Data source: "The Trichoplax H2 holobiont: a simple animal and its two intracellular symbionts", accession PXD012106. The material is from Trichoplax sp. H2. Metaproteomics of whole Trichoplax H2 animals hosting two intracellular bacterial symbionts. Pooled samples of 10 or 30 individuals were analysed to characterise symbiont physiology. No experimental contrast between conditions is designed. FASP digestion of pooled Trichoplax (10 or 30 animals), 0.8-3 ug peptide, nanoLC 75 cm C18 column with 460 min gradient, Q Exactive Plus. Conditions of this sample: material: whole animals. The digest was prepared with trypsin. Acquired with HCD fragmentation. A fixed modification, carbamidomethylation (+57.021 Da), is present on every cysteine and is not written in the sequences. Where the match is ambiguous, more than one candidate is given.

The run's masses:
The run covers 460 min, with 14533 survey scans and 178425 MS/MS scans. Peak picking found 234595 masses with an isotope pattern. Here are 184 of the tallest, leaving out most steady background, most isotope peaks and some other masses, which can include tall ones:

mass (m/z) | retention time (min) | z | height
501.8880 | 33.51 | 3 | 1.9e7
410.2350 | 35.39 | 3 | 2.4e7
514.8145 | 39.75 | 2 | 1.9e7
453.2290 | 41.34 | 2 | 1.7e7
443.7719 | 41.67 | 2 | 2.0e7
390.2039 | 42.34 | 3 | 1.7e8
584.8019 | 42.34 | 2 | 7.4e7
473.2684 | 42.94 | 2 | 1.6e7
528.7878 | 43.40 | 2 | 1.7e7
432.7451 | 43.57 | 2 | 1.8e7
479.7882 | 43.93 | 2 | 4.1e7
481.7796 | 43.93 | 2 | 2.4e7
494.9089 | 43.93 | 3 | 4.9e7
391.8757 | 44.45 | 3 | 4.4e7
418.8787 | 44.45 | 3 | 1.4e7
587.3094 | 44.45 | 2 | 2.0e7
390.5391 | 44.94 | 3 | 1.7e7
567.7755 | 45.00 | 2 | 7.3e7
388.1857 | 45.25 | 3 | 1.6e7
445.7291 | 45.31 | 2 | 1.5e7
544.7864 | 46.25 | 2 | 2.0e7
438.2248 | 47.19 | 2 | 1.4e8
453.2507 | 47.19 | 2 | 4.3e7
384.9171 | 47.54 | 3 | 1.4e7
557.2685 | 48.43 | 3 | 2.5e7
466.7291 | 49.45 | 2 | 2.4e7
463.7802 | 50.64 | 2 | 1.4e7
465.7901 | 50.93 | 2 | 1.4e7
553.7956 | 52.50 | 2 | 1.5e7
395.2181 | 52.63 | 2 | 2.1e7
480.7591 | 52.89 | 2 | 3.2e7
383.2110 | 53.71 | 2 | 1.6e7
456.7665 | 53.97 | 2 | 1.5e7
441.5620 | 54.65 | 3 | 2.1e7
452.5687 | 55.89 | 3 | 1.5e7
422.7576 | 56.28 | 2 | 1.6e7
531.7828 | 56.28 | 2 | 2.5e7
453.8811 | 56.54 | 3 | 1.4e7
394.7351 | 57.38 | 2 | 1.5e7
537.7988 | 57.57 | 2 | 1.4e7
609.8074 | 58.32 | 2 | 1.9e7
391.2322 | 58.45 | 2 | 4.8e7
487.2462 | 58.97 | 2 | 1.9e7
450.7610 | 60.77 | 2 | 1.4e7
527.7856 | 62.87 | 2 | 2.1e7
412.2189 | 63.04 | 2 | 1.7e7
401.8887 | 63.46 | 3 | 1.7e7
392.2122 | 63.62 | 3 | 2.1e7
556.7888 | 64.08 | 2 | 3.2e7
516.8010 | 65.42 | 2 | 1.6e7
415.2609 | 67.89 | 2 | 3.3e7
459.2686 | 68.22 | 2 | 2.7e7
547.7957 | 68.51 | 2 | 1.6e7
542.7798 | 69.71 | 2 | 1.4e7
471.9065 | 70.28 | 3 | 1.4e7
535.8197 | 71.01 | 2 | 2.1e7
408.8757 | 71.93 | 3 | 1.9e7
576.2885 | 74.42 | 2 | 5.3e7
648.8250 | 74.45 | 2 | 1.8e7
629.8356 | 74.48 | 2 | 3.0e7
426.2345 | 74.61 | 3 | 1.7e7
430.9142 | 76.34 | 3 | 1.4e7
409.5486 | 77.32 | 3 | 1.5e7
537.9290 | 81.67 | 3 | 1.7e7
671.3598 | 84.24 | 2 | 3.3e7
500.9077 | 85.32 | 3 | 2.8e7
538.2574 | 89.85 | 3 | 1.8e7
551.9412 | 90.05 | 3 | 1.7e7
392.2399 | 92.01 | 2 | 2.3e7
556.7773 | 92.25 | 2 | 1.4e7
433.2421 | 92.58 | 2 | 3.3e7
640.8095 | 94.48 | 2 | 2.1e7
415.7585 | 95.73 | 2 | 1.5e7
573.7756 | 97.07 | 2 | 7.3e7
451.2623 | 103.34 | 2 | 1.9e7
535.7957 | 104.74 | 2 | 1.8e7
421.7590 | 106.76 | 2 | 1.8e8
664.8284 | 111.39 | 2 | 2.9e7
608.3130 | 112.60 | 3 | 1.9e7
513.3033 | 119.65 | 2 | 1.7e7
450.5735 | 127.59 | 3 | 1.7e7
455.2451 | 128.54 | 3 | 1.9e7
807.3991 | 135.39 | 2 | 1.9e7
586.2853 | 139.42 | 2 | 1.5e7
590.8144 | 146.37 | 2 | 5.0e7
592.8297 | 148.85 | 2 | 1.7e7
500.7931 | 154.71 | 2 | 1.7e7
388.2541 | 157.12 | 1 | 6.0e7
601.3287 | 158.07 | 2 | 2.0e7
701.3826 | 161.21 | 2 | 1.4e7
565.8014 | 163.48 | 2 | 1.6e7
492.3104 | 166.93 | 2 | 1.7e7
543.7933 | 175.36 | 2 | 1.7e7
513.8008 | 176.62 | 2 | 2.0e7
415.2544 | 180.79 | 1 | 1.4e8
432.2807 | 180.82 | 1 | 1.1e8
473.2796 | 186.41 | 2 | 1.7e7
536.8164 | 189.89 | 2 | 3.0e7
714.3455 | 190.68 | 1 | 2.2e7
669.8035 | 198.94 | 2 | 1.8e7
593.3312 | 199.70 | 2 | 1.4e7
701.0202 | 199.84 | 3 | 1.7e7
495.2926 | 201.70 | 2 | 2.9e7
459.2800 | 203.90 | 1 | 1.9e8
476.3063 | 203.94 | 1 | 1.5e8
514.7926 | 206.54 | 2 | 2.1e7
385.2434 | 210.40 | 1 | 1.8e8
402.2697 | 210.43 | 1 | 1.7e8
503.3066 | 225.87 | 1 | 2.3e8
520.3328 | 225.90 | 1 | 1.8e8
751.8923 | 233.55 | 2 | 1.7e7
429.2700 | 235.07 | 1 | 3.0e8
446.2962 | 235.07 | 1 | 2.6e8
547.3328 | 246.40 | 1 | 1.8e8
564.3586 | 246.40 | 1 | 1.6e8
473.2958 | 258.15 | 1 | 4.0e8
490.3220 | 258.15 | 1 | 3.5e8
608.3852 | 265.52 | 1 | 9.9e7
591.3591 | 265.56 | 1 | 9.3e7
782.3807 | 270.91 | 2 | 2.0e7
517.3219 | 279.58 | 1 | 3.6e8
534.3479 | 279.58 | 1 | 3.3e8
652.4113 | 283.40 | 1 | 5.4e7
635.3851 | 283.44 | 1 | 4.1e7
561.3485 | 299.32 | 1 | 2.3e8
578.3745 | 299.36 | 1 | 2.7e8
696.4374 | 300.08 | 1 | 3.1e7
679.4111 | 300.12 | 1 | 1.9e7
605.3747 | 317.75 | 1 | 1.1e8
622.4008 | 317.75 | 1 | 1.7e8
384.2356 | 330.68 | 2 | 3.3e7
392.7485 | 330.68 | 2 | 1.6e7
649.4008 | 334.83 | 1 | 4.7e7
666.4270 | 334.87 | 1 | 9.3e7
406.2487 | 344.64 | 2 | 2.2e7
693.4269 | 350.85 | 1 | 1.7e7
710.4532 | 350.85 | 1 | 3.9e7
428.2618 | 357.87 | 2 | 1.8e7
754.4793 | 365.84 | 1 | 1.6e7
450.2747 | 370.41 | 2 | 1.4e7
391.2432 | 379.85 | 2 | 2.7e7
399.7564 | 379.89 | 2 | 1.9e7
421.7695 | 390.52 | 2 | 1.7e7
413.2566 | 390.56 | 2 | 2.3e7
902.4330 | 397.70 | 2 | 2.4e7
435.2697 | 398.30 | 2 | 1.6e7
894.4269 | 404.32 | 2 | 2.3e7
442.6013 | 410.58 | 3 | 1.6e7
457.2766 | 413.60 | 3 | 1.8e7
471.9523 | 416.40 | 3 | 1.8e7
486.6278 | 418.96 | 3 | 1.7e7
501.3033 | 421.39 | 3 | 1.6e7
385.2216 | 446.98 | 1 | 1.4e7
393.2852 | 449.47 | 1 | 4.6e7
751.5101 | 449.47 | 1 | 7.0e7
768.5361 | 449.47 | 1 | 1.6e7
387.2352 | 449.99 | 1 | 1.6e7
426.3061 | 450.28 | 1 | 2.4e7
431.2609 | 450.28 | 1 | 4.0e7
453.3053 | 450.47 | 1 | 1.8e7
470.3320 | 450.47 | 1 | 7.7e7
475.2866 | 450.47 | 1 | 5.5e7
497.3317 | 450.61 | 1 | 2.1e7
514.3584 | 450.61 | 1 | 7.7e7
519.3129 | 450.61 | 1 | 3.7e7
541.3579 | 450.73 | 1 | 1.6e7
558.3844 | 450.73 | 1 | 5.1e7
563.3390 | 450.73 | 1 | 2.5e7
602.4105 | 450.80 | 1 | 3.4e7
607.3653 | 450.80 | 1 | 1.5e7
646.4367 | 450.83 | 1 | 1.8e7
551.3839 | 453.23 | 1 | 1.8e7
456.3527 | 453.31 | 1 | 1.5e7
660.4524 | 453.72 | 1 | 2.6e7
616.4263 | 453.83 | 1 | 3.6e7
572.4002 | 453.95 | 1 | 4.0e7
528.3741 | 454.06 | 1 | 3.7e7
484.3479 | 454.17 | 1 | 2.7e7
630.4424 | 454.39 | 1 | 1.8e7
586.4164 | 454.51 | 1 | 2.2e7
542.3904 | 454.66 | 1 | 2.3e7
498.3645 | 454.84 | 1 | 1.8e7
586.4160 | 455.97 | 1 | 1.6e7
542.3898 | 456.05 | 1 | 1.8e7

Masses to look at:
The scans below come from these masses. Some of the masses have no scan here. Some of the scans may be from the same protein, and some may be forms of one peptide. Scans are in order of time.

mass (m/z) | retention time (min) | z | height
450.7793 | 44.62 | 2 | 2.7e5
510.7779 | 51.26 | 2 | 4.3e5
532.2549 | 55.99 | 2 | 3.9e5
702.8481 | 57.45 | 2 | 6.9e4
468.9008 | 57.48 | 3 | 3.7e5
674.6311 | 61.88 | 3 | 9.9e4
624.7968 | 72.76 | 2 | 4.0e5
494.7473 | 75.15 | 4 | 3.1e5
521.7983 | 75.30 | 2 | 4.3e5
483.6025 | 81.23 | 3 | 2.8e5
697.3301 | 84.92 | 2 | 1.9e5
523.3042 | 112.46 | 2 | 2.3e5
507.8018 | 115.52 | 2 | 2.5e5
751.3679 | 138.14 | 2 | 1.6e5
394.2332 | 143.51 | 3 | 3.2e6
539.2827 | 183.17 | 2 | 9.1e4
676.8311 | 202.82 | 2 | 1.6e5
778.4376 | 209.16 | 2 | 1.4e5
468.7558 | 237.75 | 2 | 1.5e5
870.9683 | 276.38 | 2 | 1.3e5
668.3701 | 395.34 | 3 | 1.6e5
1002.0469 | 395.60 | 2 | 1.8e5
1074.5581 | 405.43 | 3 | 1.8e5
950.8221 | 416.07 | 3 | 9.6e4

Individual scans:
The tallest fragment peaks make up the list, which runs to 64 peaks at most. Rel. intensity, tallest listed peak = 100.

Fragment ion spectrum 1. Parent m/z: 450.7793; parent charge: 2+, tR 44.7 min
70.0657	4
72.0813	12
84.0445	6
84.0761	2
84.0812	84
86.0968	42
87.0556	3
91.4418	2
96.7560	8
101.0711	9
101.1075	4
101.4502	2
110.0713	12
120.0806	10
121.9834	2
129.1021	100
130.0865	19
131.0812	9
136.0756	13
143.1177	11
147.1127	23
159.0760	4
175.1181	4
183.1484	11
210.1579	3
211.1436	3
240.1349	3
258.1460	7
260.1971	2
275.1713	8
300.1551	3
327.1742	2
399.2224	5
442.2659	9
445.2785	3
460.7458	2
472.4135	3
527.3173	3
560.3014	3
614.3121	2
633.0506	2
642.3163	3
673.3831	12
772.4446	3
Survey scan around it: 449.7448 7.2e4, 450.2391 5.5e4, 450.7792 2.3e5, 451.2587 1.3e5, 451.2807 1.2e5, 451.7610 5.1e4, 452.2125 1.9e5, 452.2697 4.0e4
Putative peptide: KVIDAVQK (near certain)
Peak annotations:
Imm-V	72.0813
Imm-Q-NH3	84.0445
Imm-K-NH3	84.0812
Imm-L/I	86.0968
Imm-Q	101.0711
a(1)	101.1075
y(1)-H2O	129.1021
y(1)-NH3	130.0865
y(1)	147.1127
b(2)-H2O	210.1579
b(2)-NH3	211.1436
y(2)-NH3	258.1460
y(2)	275.1713
IDA internal	300.1551
VIDA internal	399.2224
precursor-NH3++	442.2659
y(4)	445.2785
b(5)	527.3173
y(5)	560.3014
y(6)	673.3831
y(7)	772.4446

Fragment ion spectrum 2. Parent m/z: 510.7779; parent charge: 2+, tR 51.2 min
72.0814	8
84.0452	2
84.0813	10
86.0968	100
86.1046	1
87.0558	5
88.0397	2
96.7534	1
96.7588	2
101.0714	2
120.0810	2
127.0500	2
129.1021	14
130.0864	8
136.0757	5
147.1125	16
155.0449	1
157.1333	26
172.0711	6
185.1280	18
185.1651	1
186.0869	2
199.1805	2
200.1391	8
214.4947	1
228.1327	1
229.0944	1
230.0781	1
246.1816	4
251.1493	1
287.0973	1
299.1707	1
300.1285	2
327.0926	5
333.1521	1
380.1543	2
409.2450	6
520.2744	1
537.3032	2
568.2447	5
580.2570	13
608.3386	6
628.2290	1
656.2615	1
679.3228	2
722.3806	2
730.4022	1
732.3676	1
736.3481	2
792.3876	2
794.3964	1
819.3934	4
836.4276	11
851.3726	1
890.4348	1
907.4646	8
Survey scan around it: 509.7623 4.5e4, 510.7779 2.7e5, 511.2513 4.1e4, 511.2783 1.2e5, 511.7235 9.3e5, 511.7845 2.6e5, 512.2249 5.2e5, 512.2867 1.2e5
Putative peptide: IANNAQYVK (near certain)
Peak annotations:
Imm-V	72.0814
Imm-Q-NH3	84.0452
Imm-K-NH3	84.0813
Imm-L/I	86.0968
Imm-N	87.0558
Imm-Q	101.0714
y(1)-H2O	129.1021
y(1)-NH3	130.0864
Imm-Y	136.0757
y(1)	147.1125
a(2)	157.1333
b(2)	185.1280
AN internal	186.0869
NN internal	229.0944
y(2)	246.1816
b(3)	299.1707
ANN internal	300.1285
y(3)	409.2450
y(4)-NH3	520.2744
y(4)	537.3032
y(5)	608.3386
y(6)	722.3806
y(7)-NH3	819.3934
y(7)	836.4276
y(8)-NH3	890.4348
y(8)	907.4646
Likely interfering peptide: GNDGVCCIK/2 at m/z 511.72, with b(2) 172.0711, b(3) 287.0973, y(4) 580.2570, y(5) 679.3228, y(6) 736.3481, y(7) 851.3726

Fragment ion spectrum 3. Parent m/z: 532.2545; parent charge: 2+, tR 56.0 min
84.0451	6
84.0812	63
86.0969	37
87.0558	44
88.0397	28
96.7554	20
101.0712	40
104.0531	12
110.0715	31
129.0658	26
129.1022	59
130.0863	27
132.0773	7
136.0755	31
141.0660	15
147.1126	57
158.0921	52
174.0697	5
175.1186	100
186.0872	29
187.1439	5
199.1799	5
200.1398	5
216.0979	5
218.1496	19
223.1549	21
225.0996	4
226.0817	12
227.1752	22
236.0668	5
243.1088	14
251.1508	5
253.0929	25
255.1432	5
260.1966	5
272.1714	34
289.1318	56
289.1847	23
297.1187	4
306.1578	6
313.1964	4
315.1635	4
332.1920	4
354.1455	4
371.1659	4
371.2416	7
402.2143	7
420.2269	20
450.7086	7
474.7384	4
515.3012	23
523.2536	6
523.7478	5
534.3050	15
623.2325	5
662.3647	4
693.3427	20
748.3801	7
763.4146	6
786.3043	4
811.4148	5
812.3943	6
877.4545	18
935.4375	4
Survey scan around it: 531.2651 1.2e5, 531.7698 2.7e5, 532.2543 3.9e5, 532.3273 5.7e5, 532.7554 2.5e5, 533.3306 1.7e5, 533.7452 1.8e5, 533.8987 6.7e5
Putative peptide: GANQCIMAAK (near certain)
Peak annotations:
Imm-Q-NH3	84.0451
Imm-K-NH3	84.0812
Imm-L/I	86.0969
Imm-N	87.0558
a(2)	101.0712
Imm-M	104.0531
b(2)	129.0658
y(1)-H2O	129.1022
y(1)-NH3	130.0863
y(1)	147.1126
y(2)-H2O	200.1398
y(2)	218.1496
b(3)-H2O	225.0996
b(3)-NH3	226.0817
b(3)	243.1088
y(3)	289.1847
b(4)	371.1659
y(4)-H2O	402.2143
y(4)	420.2269
precursor-H2O++	523.2536
y(6)	693.3427
y(8)	935.4375
Likely interfering peptide: NANTQYVPR/2 at m/z 531.77, with y(1) 175.1186, b(2) 186.0872, y(2) 272.1714, y(3) 371.2416, y(4) 534.3050, y(5) 662.3647, y(7) 877.4545

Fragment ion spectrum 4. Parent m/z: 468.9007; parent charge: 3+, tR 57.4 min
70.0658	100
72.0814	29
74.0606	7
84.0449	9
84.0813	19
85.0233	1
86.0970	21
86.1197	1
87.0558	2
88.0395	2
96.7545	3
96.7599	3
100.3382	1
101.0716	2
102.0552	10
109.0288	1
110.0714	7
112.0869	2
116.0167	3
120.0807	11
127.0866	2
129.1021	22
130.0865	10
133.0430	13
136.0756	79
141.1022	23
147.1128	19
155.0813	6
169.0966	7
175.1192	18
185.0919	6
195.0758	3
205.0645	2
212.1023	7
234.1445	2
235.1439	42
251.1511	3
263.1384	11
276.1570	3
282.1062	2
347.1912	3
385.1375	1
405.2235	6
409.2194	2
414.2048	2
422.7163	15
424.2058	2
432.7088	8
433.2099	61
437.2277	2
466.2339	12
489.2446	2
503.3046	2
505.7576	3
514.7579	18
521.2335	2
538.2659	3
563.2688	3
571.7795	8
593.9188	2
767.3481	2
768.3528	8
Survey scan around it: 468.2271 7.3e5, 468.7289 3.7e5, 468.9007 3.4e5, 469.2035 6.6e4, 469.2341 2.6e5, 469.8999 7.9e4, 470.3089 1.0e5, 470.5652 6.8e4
Putative peptide: YVNPSPEDATRR (near certain)
Peak annotations:
Imm-P	70.0658
Imm-V	72.0814
Imm-T	74.0606
Imm-E-H2O	84.0449
Imm-N	87.0558
Imm-D	88.0395
Imm-E	102.0552
Imm-R-NH3	112.0869
Imm-Y	136.0756
y(1)	175.1192
PS internal	185.0919
NP internal	212.1023
a(2)	235.1439
b(2)	263.1384
y(7)-NH3++	414.2048
y(7)++	422.7163
y(8)++	466.2339
y(4)	503.3046
y(9)-H2O++	505.7576
y(9)++	514.7579
y(10)-NH3++	563.2688
y(10)++	571.7795

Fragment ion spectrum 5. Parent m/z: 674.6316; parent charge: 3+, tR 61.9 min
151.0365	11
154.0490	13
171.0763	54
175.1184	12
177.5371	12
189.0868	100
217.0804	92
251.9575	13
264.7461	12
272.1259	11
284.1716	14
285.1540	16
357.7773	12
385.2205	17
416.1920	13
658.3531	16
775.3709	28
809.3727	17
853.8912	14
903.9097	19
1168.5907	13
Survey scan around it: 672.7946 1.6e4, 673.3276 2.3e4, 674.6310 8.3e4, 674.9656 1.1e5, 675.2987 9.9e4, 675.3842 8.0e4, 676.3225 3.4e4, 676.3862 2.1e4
Putative peptide: SETSGNSGGQQDVNEFTHK (very likely)
Peak annotations:
a(2)	189.0868
b(2)	217.0804
y(2)	284.1716
y(3)	385.2205
y(6)	775.3709
y(15)++	809.3727

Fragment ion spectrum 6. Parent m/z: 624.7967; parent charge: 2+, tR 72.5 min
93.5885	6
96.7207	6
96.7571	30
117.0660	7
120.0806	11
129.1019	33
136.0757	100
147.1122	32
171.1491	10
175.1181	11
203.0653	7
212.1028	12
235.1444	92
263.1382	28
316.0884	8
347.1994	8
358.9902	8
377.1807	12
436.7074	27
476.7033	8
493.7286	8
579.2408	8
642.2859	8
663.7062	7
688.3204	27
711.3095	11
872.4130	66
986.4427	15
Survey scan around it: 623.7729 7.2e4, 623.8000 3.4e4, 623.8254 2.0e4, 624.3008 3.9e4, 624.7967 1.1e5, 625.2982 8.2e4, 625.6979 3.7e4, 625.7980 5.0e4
Against scan 4, this peptide measures about 156.10 Da lighter. The peaks in common include scan 4's b(2) and y(1). Shifted by that mass, divided by the ion's charge: scan 4's y(4) to 347.1994 (y(3) here), y(9)++ to 436.7074 (y(8)++ here), y(10)++ to 493.7286 (y(9)++ here).
Putative peptide: YVNPSPEDATR (near certain)
Peak annotations:
Imm-Y	136.0757
y(1)	175.1181
NP internal	212.1028
a(2)	235.1444
b(2)	263.1382
y(3)	347.1994
b(3)	377.1807
y(8)++	436.7074
y(9)++	493.7286
y(6)	688.3204
y(8)	872.4130
y(9)	986.4427

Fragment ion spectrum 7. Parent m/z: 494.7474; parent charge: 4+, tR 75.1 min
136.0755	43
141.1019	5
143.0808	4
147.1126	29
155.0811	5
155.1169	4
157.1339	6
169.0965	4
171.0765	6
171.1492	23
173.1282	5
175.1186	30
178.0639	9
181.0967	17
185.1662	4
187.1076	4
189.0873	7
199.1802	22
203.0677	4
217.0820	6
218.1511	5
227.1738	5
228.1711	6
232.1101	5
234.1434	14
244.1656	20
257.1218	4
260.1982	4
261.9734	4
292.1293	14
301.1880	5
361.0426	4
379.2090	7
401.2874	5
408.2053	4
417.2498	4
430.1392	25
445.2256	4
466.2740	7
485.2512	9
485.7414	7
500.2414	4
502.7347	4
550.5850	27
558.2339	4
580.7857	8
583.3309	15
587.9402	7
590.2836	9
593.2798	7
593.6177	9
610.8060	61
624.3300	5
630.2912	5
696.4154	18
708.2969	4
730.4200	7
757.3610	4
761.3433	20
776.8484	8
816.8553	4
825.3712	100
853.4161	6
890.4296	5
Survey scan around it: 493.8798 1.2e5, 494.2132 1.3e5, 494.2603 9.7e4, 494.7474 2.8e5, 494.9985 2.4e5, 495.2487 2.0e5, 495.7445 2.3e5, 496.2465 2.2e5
Putative peptide: VVKPGCDPNRPEYYGPK (near certain)
Peak annotations:
Imm-Y	136.0755
y(1)	147.1126
PG internal	155.0811
b(3)-H2O++	155.1169
a(2)	171.1492
VK internal	228.1711
y(2)	244.1656
y(3)	301.1880
PGCD internal	430.1392
y(14)+++	550.5850
y(15)+++	593.2798
y(15)+++ isotope	593.6177
b(11)++	610.8060
PNRPEY internal	757.3610
y(13)++	776.8484
y(14)-NH3++	816.8553
y(14)++	825.3712
b(8)	853.4161

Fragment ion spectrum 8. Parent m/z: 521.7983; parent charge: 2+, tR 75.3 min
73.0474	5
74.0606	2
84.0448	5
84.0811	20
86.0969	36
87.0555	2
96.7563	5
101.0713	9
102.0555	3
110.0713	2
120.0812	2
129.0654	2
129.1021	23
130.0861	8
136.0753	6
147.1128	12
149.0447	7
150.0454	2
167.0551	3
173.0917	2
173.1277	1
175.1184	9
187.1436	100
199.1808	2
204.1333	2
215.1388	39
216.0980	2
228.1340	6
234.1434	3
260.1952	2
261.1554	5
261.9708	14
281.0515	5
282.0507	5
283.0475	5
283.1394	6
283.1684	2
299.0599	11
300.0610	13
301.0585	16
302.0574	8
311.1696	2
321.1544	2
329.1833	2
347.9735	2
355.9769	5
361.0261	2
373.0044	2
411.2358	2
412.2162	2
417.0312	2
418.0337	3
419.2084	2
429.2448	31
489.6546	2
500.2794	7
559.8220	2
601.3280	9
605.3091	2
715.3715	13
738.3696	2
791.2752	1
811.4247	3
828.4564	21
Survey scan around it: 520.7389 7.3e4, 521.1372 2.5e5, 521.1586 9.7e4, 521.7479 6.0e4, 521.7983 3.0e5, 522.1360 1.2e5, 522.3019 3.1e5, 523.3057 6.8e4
Putative peptide: TILNTAPANK (near certain)
Peak annotations:
a(1)	74.0606
Imm-K-NH3	84.0811
Imm-L/I	86.0969
Imm-N	87.0555
y(1)-H2O	129.1021
y(1)-NH3	130.0861
y(1)	147.1128
TA internal	173.0917
a(2)	187.1436
b(2)	215.1388
NT internal	216.0980
LN internal	228.1340
y(2)	261.1554
PAN internal	283.1394
LNT-H2O internal	311.1696
LNT internal	329.1833
y(4)-H2O	411.2358
y(4)-NH3	412.2162
y(4)	429.2448
y(5)	500.2794
y(6)	601.3280
y(7)	715.3715
y(8)-NH3	811.4247
y(8)	828.4564

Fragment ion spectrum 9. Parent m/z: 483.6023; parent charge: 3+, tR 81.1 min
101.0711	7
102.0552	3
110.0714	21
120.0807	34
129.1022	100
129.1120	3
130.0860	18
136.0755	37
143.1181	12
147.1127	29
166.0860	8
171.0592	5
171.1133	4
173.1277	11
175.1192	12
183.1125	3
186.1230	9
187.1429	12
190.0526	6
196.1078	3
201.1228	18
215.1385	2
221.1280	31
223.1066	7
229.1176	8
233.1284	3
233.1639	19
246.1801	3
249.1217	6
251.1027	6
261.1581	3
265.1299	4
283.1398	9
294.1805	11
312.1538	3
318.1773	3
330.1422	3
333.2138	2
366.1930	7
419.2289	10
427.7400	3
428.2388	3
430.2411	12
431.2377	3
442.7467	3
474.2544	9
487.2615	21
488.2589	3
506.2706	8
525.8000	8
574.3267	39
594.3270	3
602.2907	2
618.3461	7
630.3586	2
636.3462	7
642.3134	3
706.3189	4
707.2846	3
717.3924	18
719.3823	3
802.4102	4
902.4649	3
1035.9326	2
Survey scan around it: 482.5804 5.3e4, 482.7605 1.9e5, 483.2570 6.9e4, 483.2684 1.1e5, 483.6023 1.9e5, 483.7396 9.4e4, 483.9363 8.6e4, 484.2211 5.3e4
Putative peptide: DGKPPVHVEGVSVK as its M+1 isotope (near certain)
Peak annotations:
Imm-E	102.0552
Imm-H	110.0714
y(1)-H2O	129.1022
y(1)-NH3	130.0860
y(1)	147.1127
y(2)	246.1801
b(3)-H2O	283.1398
PPV internal	294.1805
y(3)	333.2138
b(7)++	366.1930
y(8)-NH3++	419.2289
y(8)++	427.7400
y(8)++ isotope	428.2388
PPVH internal	431.2377
y(10)++	525.8000
y(11)++	574.3267
b(6)	594.3270
y(6)	618.3461

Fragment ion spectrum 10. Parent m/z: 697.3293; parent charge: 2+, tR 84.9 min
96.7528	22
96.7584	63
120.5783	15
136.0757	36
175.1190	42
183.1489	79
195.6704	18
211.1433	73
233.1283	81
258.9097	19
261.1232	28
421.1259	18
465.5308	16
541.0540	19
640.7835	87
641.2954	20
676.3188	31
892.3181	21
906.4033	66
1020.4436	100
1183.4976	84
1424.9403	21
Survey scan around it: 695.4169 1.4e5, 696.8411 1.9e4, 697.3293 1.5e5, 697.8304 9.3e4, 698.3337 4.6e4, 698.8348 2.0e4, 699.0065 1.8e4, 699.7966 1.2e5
Putative peptide: LPYNTECQNVR (near certain)
Peak annotations:
Imm-Y	136.0757
y(1)	175.1190
a(2)	183.1489
b(2)	211.1433
PY-CO internal	233.1283
PY internal	261.1232
y(10)++	640.7835
y(5)	676.3188
y(7)	906.4033
y(8)	1020.4436
y(9)	1183.4976

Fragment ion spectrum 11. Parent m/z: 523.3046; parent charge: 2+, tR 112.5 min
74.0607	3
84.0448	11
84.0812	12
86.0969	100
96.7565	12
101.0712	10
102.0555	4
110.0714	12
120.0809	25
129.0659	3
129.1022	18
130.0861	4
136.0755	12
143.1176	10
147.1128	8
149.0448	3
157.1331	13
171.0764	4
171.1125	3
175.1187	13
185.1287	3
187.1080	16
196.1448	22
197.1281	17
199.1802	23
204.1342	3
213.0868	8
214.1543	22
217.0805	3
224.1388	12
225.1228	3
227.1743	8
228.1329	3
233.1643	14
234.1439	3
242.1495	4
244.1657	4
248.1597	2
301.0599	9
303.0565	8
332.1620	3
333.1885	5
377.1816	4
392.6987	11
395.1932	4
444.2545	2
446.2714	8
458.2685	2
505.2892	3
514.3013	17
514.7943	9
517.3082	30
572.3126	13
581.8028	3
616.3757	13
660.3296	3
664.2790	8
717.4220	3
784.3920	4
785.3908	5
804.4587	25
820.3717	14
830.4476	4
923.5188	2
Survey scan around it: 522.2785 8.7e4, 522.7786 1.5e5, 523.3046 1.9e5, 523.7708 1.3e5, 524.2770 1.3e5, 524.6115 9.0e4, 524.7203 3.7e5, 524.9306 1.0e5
Putative peptide: QLSTVALSAR (near certain)
Peak annotations:
Imm-T	74.0607
Imm-Q-NH3	84.0448
Imm-L/I	86.0969
a(1)	101.0712
VA-CO internal	143.1176
AL-CO internal	157.1331
VA internal	171.1125
y(1)	175.1187
AL internal	185.1287
a(2)	214.1543
b(2)-H2O	224.1388
b(2)-NH3	225.1228
b(2)	242.1495
y(3)	333.1885
y(4)	446.2714
precursor-H2O++	514.3013
precursor-NH3++	514.7943
y(5)	517.3082
y(6)	616.3757
y(7)	717.4220
y(8)	804.4587

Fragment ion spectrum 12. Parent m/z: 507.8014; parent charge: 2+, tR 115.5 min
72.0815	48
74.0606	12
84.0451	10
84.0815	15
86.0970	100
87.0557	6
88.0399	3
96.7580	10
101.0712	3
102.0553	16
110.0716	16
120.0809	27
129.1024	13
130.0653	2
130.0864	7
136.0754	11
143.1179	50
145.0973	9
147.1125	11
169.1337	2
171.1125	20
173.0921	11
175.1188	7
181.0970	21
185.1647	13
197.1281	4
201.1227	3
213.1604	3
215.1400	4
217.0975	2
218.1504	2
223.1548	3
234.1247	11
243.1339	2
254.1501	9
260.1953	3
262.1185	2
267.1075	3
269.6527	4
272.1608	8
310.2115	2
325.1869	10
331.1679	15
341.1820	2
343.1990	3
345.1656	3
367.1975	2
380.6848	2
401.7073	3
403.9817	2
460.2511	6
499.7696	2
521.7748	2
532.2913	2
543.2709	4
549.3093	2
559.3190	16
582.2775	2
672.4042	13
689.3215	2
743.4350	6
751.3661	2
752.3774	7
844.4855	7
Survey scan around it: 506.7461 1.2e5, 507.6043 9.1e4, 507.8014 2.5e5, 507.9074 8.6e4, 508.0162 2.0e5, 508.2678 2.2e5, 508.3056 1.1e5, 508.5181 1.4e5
Putative peptide: GITAIVNQAK (near certain)
Peak annotations:
Imm-V	72.0815
Imm-T	74.0606
Imm-Q-NH3	84.0451
Imm-K-NH3	84.0815
Imm-L/I	86.0970
Imm-N	87.0557
Imm-Q	101.0712
y(1)-H2O	129.1024
y(1)-NH3	130.0864
a(2)	143.1179
TA-CO internal	145.0973
y(1)	147.1125
b(2)	171.1125
TA internal	173.0921
IV-CO internal	185.1647
IT-H2O internal	197.1281
y(2)-NH3	201.1227
IV internal	213.1604
IT internal	215.1400
y(2)	218.1504
b(3)-H2O	254.1501
b(3)	272.1608
b(4)-H2O	325.1869
b(4)	343.1990
y(4)	460.2511
y(5)	559.3190
y(6)	672.4042
y(7)	743.4350
y(8)	844.4855

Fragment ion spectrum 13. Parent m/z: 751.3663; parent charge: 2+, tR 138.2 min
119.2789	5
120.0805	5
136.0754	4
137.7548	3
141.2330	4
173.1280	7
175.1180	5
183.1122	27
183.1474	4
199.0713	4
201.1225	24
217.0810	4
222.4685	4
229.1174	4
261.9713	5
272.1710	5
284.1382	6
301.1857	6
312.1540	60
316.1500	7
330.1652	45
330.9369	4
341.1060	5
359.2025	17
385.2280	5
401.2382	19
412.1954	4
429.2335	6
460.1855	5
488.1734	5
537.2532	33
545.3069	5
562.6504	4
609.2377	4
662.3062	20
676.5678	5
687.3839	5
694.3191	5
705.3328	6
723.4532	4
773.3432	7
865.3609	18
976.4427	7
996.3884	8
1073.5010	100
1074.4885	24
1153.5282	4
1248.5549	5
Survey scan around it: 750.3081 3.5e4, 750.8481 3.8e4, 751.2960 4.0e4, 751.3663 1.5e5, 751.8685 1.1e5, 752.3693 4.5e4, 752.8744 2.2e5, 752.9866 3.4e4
Putative peptide: LSEVPWQGTGGNEK (very likely)
Peak annotations:
a(2)	173.1280
b(2)-H2O	183.1122
SE-H2O internal	199.0713
b(2)	201.1225
SE internal	217.0810
EV internal	229.1174
PW internal	284.1382
b(3)-H2O	312.1540
SEV internal	316.1500
b(3)	330.1652
a(4)	401.2382
PWQ internal	412.1954
b(4)	429.2335
y(10)++	537.2532
y(7)	662.3062
y(8)-NH3	773.3432
y(9)	976.4427
y(10)	1073.5010

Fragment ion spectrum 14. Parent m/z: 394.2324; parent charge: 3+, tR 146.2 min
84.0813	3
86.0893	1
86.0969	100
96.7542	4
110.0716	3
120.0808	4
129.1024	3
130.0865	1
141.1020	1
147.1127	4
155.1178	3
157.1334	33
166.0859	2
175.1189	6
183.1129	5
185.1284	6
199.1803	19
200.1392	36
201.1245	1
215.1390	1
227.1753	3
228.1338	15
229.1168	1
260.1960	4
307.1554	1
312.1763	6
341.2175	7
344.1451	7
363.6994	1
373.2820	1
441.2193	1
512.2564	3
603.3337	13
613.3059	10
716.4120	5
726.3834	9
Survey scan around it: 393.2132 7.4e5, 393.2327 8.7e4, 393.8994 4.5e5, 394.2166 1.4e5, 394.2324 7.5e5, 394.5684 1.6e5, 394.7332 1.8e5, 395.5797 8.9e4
Putative peptide: no reliable match

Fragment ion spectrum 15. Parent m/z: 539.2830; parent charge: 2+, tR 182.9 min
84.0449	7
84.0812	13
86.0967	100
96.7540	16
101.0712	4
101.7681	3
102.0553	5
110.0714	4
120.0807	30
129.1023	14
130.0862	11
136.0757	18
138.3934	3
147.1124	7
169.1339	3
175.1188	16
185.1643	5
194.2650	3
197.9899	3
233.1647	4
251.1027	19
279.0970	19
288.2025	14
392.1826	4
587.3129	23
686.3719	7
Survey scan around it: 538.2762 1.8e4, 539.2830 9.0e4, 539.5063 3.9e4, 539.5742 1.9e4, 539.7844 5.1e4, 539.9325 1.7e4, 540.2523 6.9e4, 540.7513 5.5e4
Putative peptide: DYIVPSDLR (near certain)
Peak annotations:
Imm-L/I	86.0967
Imm-Y	136.0757
y(1)	175.1188
a(2)	251.1027
b(2)	279.0970
y(2)	288.2025
b(3)	392.1826
y(5)	587.3129

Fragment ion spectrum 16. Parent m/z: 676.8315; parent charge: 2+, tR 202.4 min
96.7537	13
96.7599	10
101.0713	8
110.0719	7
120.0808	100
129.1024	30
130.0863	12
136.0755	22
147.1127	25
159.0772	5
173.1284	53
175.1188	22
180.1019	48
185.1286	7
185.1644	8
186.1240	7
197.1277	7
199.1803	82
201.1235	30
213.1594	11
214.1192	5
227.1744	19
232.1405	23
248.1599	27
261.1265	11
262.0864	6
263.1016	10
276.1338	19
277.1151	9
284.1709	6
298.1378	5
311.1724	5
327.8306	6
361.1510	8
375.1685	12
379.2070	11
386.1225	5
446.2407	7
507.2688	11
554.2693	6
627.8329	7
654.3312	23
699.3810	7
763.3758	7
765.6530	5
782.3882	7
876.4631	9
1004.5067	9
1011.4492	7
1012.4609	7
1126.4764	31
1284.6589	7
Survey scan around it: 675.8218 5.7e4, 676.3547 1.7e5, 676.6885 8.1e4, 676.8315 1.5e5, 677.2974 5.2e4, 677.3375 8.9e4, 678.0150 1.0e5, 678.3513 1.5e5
Putative peptide: LLDNDQFQFGR (near certain)
Peak annotations:
Imm-Q	101.0713
Imm-F	120.0808
y(1)	175.1188
a(2)	199.1803
b(2)	227.1744
y(2)	232.1405
y(3)	379.2070
y(4)	507.2688
y(5)	654.3312
y(6)	782.3882
y(8)	1011.4492
y(8) isotope	1012.4609
y(9)	1126.4764

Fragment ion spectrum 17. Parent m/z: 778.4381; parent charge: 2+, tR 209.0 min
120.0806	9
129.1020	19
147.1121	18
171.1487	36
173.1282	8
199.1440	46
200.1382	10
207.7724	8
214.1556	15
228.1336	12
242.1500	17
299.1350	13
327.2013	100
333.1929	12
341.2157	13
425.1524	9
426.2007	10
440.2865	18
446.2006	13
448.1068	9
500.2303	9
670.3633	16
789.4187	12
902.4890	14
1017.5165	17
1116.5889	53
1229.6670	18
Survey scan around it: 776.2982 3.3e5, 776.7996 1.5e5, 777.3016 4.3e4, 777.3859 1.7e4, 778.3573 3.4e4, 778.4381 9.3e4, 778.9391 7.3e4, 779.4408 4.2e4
Putative peptide: VVQIVDLQDQSIAK (near certain)
Peak annotations:
y(1)-H2O	129.1020
y(1)	147.1121
a(2)	171.1487
b(2)	199.1440
y(2)-H2O	200.1382
QI-CO internal	214.1556
VQ internal	228.1336
QI internal	242.1500
b(3)	327.2013
VQI internal	341.2157
b(4)	440.2865
y(12)-H2O++	670.3633
y(8)	902.4890
y(9)	1017.5165
y(10)	1116.5889
y(11)	1229.6670

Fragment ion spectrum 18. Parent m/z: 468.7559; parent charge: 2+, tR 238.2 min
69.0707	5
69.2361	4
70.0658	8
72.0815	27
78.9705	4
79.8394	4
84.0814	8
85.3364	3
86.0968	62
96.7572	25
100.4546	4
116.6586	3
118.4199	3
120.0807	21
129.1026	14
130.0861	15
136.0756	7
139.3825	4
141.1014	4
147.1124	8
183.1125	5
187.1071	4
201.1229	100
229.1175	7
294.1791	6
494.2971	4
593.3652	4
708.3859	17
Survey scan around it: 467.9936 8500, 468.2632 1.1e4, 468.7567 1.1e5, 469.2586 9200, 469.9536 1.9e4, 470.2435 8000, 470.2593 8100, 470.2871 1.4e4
Putative peptide: DLDVSIFK (near certain)
Peak annotations:
Imm-V	72.0815
Imm-K-NH3	84.0814
Imm-L/I	86.0968
Imm-F	120.0807
y(1)-H2O	129.1026
y(1)-NH3	130.0861
y(1)	147.1124
VS internal	187.1071
a(2)	201.1229
b(2)	229.1175
y(2)	294.1791
y(4)	494.2971
y(5)	593.3652
y(6)	708.3859

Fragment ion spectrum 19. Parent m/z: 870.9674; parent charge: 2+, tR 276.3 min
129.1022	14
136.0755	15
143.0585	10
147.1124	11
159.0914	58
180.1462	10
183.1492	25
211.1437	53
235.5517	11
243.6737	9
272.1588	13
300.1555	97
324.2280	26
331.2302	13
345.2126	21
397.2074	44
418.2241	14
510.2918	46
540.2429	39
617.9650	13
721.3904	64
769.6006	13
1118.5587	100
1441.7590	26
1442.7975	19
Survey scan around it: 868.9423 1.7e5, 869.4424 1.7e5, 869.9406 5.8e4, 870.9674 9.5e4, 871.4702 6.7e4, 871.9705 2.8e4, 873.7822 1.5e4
Putative peptide: (ac)-SGLPLLPGNSFRDPTK (very likely)
Peak annotations:
y(1)-H2O	129.1022
y(1)	147.1124
LP-CO internal	183.1492
LP internal	211.1437
a(3)	272.1588
b(3)	300.1555
LPL internal	324.2280
y(3)	345.2126
b(4)	397.2074
b(5)	510.2918
y(13)++	721.3904
y(10)	1118.5587

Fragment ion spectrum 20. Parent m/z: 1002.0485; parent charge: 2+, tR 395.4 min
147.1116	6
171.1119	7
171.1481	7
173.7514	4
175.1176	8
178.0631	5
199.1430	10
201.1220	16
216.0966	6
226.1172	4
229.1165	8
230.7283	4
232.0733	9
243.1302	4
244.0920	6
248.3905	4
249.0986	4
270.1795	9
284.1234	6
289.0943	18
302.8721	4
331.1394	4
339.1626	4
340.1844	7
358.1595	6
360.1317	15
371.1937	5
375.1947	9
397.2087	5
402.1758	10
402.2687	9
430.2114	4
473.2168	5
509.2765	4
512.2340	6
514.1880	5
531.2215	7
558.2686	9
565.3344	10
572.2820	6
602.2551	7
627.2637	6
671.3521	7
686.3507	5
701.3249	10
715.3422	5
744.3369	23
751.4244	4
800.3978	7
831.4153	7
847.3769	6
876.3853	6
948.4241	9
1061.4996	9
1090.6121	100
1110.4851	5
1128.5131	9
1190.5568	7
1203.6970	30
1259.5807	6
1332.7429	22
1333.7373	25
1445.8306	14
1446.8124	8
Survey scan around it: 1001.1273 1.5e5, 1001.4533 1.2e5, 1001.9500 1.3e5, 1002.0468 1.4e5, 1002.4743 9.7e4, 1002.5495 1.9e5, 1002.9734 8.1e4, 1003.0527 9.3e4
Putative peptide: VVACQLEIPLESVYAALK (near certain)
Peak annotations:
y(1)	147.1116
VA internal	171.1119
a(2)	171.1481
b(2)	199.1430
AC internal	232.0733
b(3)	270.1795
CQ internal	289.0943
EIP internal	340.1844
ACQ internal	360.1317
QLE internal	371.1937
y(4)	402.2687
b(4)	430.2114
ACQL internal	473.2168
CQLE internal	531.2215
b(5)	558.2686
y(5)	565.3344
b(6)	671.3521
y(7)	751.4244
b(7)	800.3978
y(10)	1090.6121
y(11)	1203.6970
y(12)	1332.7429
y(12) isotope	1333.7373
y(13)	1445.8306

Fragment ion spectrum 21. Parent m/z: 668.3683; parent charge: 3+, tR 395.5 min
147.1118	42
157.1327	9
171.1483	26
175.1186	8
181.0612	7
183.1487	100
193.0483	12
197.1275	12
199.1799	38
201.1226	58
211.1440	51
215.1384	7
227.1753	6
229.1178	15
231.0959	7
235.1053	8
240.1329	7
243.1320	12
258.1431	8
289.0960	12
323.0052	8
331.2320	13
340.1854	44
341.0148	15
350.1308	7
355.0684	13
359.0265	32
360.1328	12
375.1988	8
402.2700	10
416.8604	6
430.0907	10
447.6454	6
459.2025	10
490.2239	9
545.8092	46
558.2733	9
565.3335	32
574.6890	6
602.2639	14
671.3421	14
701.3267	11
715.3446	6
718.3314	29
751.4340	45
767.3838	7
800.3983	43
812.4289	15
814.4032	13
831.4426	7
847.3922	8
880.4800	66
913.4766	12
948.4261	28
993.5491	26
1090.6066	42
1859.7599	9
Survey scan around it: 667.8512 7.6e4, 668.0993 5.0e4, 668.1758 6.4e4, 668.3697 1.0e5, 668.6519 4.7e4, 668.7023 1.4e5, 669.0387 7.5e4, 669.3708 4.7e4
Same neutral mass as scan 20, at another charge and at about the same time. The peaks in common include scan 20's b(5), b(6), b(7), y(1), y(4), y(5), y(7) and y(10).
Putative peptide: VVACQLEIPLESVYAALK (near certain)
Peak annotations:
y(1)	147.1118
a(2)	171.1483
y(3)	331.2320
EIP internal	340.1854
ACQ internal	360.1328
y(4)	402.2700
VACQ internal	459.2025
y(10)++	545.8092
b(5)	558.2733
y(5)	565.3335
b(6)	671.3421
y(7)	751.4340
b(7)	800.3983
y(8)	880.4800
b(8)	913.4766
y(9)	993.5491
y(10)	1090.6066

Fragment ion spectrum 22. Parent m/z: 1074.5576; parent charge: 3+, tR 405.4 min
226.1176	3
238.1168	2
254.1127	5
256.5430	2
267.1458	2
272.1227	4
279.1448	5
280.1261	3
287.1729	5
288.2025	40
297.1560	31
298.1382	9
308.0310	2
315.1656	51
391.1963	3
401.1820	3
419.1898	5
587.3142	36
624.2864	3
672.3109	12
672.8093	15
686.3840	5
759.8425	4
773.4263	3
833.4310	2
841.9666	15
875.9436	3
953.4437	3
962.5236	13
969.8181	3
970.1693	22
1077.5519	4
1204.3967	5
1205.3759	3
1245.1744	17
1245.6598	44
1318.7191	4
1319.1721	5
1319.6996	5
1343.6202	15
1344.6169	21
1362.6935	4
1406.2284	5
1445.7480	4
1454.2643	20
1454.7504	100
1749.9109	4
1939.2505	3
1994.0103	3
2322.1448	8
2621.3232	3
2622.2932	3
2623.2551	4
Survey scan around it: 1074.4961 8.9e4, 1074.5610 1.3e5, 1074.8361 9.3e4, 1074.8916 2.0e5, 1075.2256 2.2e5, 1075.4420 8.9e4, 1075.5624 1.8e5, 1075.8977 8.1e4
Putative peptide: NSIPSSFPTSVLELSSQELKDYIVPSDLR (very likely)
Peak annotations:
PSS-H2O internal	254.1127
PSS internal	272.1227
a(3)	287.1729
y(2)	288.2025
b(3)-H2O	297.1560
b(3)-NH3	298.1382
b(3)	315.1656
PSSF internal	419.1898
y(5)	587.3142
y(6)	686.3840
y(8)	962.5236
y(9)	1077.5519
y(22)++	1245.1744
y(11)	1318.7191
y(26)-NH3++	1445.7480
y(26)++	1454.2643
b(14)-H2O	1454.7504
y(15)	1749.9109

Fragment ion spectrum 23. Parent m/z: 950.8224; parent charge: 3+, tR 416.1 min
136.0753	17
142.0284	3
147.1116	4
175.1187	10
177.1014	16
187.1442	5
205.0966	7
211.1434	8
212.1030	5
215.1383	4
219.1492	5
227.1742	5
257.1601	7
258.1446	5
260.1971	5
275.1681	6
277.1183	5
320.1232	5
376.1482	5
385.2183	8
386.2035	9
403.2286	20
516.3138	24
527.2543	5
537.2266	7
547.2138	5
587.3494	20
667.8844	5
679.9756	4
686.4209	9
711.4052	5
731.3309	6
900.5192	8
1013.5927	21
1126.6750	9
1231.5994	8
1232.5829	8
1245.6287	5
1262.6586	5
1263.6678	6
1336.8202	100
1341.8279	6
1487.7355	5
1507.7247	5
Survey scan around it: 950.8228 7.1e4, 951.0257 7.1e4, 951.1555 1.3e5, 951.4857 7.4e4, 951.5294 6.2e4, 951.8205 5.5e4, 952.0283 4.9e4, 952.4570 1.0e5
Putative peptide: GFDPNSLSLVTIVFEGTEEEVALQQK (very likely)
Peak annotations:
y(1)	147.1116
a(2)	177.1014
b(2)	205.0966
y(2)-H2O	257.1601
y(2)-NH3	258.1446
y(2)	275.1681
b(3)	320.1232
y(3)-H2O	385.2183
y(3)-NH3	386.2035
y(3)	403.2286
y(4)	516.3138
y(5)	587.3494
y(6)	686.4209
b(7)	731.3309
y(11)	1231.5994
y(13)	1507.7247

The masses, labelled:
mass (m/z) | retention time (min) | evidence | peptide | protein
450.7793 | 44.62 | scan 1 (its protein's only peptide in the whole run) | KVIDAVQK | mRNA decay factor PAT1 domain-containing protein (B3RRQ6) (rests on one peptide)
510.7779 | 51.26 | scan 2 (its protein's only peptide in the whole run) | IANNAQYVK | Carbonic anhydrase (B3RWG7) (rests on one peptide)
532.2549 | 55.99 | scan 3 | GANQCIMAAK | Ribokinase (B3S6D9)
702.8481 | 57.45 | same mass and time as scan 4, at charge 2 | YVNPSPEDATRR | EF-hand domain-containing protein 1 (B3SDH5)
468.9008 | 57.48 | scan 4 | YVNPSPEDATRR | EF-hand domain-containing protein 1 (B3SDH5)
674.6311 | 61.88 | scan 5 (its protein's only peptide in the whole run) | SETSGNSGGQQDVNEFTHK | ubiquitinyl hydrolase 1 (B3RTM4) (rests on one peptide)
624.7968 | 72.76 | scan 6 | YVNPSPEDATR | EF-hand domain-containing protein 1 (B3SDH5)
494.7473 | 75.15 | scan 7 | VVKPGCDPNRPEYYGPK | EF-hand domain-containing protein 1 (B3SDH5)
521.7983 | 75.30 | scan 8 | TILNTAPANK | Ribokinase (B3S6D9)
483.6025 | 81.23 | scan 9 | DGKPPVHVEGVSVK as its M+1 isotope | Ribokinase (B3S6D9)
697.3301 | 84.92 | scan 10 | LPYNTECQNVR | Intraflagellar transport protein 172 homolog (B3RUM2)
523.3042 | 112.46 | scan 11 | QLSTVALSAR | Intraflagellar transport protein 172 homolog (B3RUM2)
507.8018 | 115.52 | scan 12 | GITAIVNQAK | Intraflagellar transport protein 172 homolog (B3RUM2)
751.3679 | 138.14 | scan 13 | LSEVPWQGTGGNEK | Intraflagellar transport protein 172 homolog (B3RUM2)
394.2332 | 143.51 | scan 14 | not assigned | -
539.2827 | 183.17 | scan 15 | DYIVPSDLR | EF-hand domain-containing protein 1 (B3SDH5)
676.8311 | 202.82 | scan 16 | LLDNDQFQFGR | Alkylglycerone-phosphate synthase (B3S8N9)
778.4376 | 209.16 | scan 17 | VVQIVDLQDQSIAK | Intraflagellar transport protein 172 homolog (B3RUM2)
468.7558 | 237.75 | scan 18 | DLDVSIFK | Ribokinase (B3S6D9)
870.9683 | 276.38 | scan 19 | (ac)-SGLPLLPGNSFRDPTK | EF-hand domain-containing protein 1 (B3SDH5)
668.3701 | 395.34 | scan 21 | VVACQLEIPLESVYAALK | Ribokinase (B3S6D9)
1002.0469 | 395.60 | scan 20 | VVACQLEIPLESVYAALK | Ribokinase (B3S6D9)
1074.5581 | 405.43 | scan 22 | NSIPSSFPTSVLELSSQELKDYIVPSDLR | EF-hand domain-containing protein 1 (B3SDH5)
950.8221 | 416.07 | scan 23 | GFDPNSLSLVTIVFEGTEEEVALQQK | Alkylglycerone-phosphate synthase (B3S8N9)

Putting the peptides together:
- Scans 3, 8, 9, 18, 20 and 21: 5 peptides of Ribokinase (TRIADDRAFT_38171, B3S6D9, Trichoplax adhaerens). These scans cover residues 29-38, 122-139, 148-165 and 221-234 of its 297 residues.
- Scans 4, 6, 7, 15, 19 and 22: 6 peptides of EF-hand domain-containing protein 1 (TRIADDRAFT_38534, B3SDH5, Trichoplax adhaerens). These scans cover residues 2-17, 298-326, 422-433 and 468-484 of its 647 residues.
- Scans 10, 11, 12, 13 and 17: 5 peptides of Intraflagellar transport protein 172 homolog (TRIADDRAFT_24195, B3RUM2, Trichoplax adhaerens). These scans cover residues 387-400, 630-639, 899-912, 1275-1284 and 1722-1732 of its 1750 residues.
- Scans 16 and 23: 2 peptides of Alkylglycerone-phosphate synthase (TRIADDRAFT_31058, B3S8N9, Trichoplax adhaerens). These scans cover residues 334-344 and 371-396 of its 575 residues.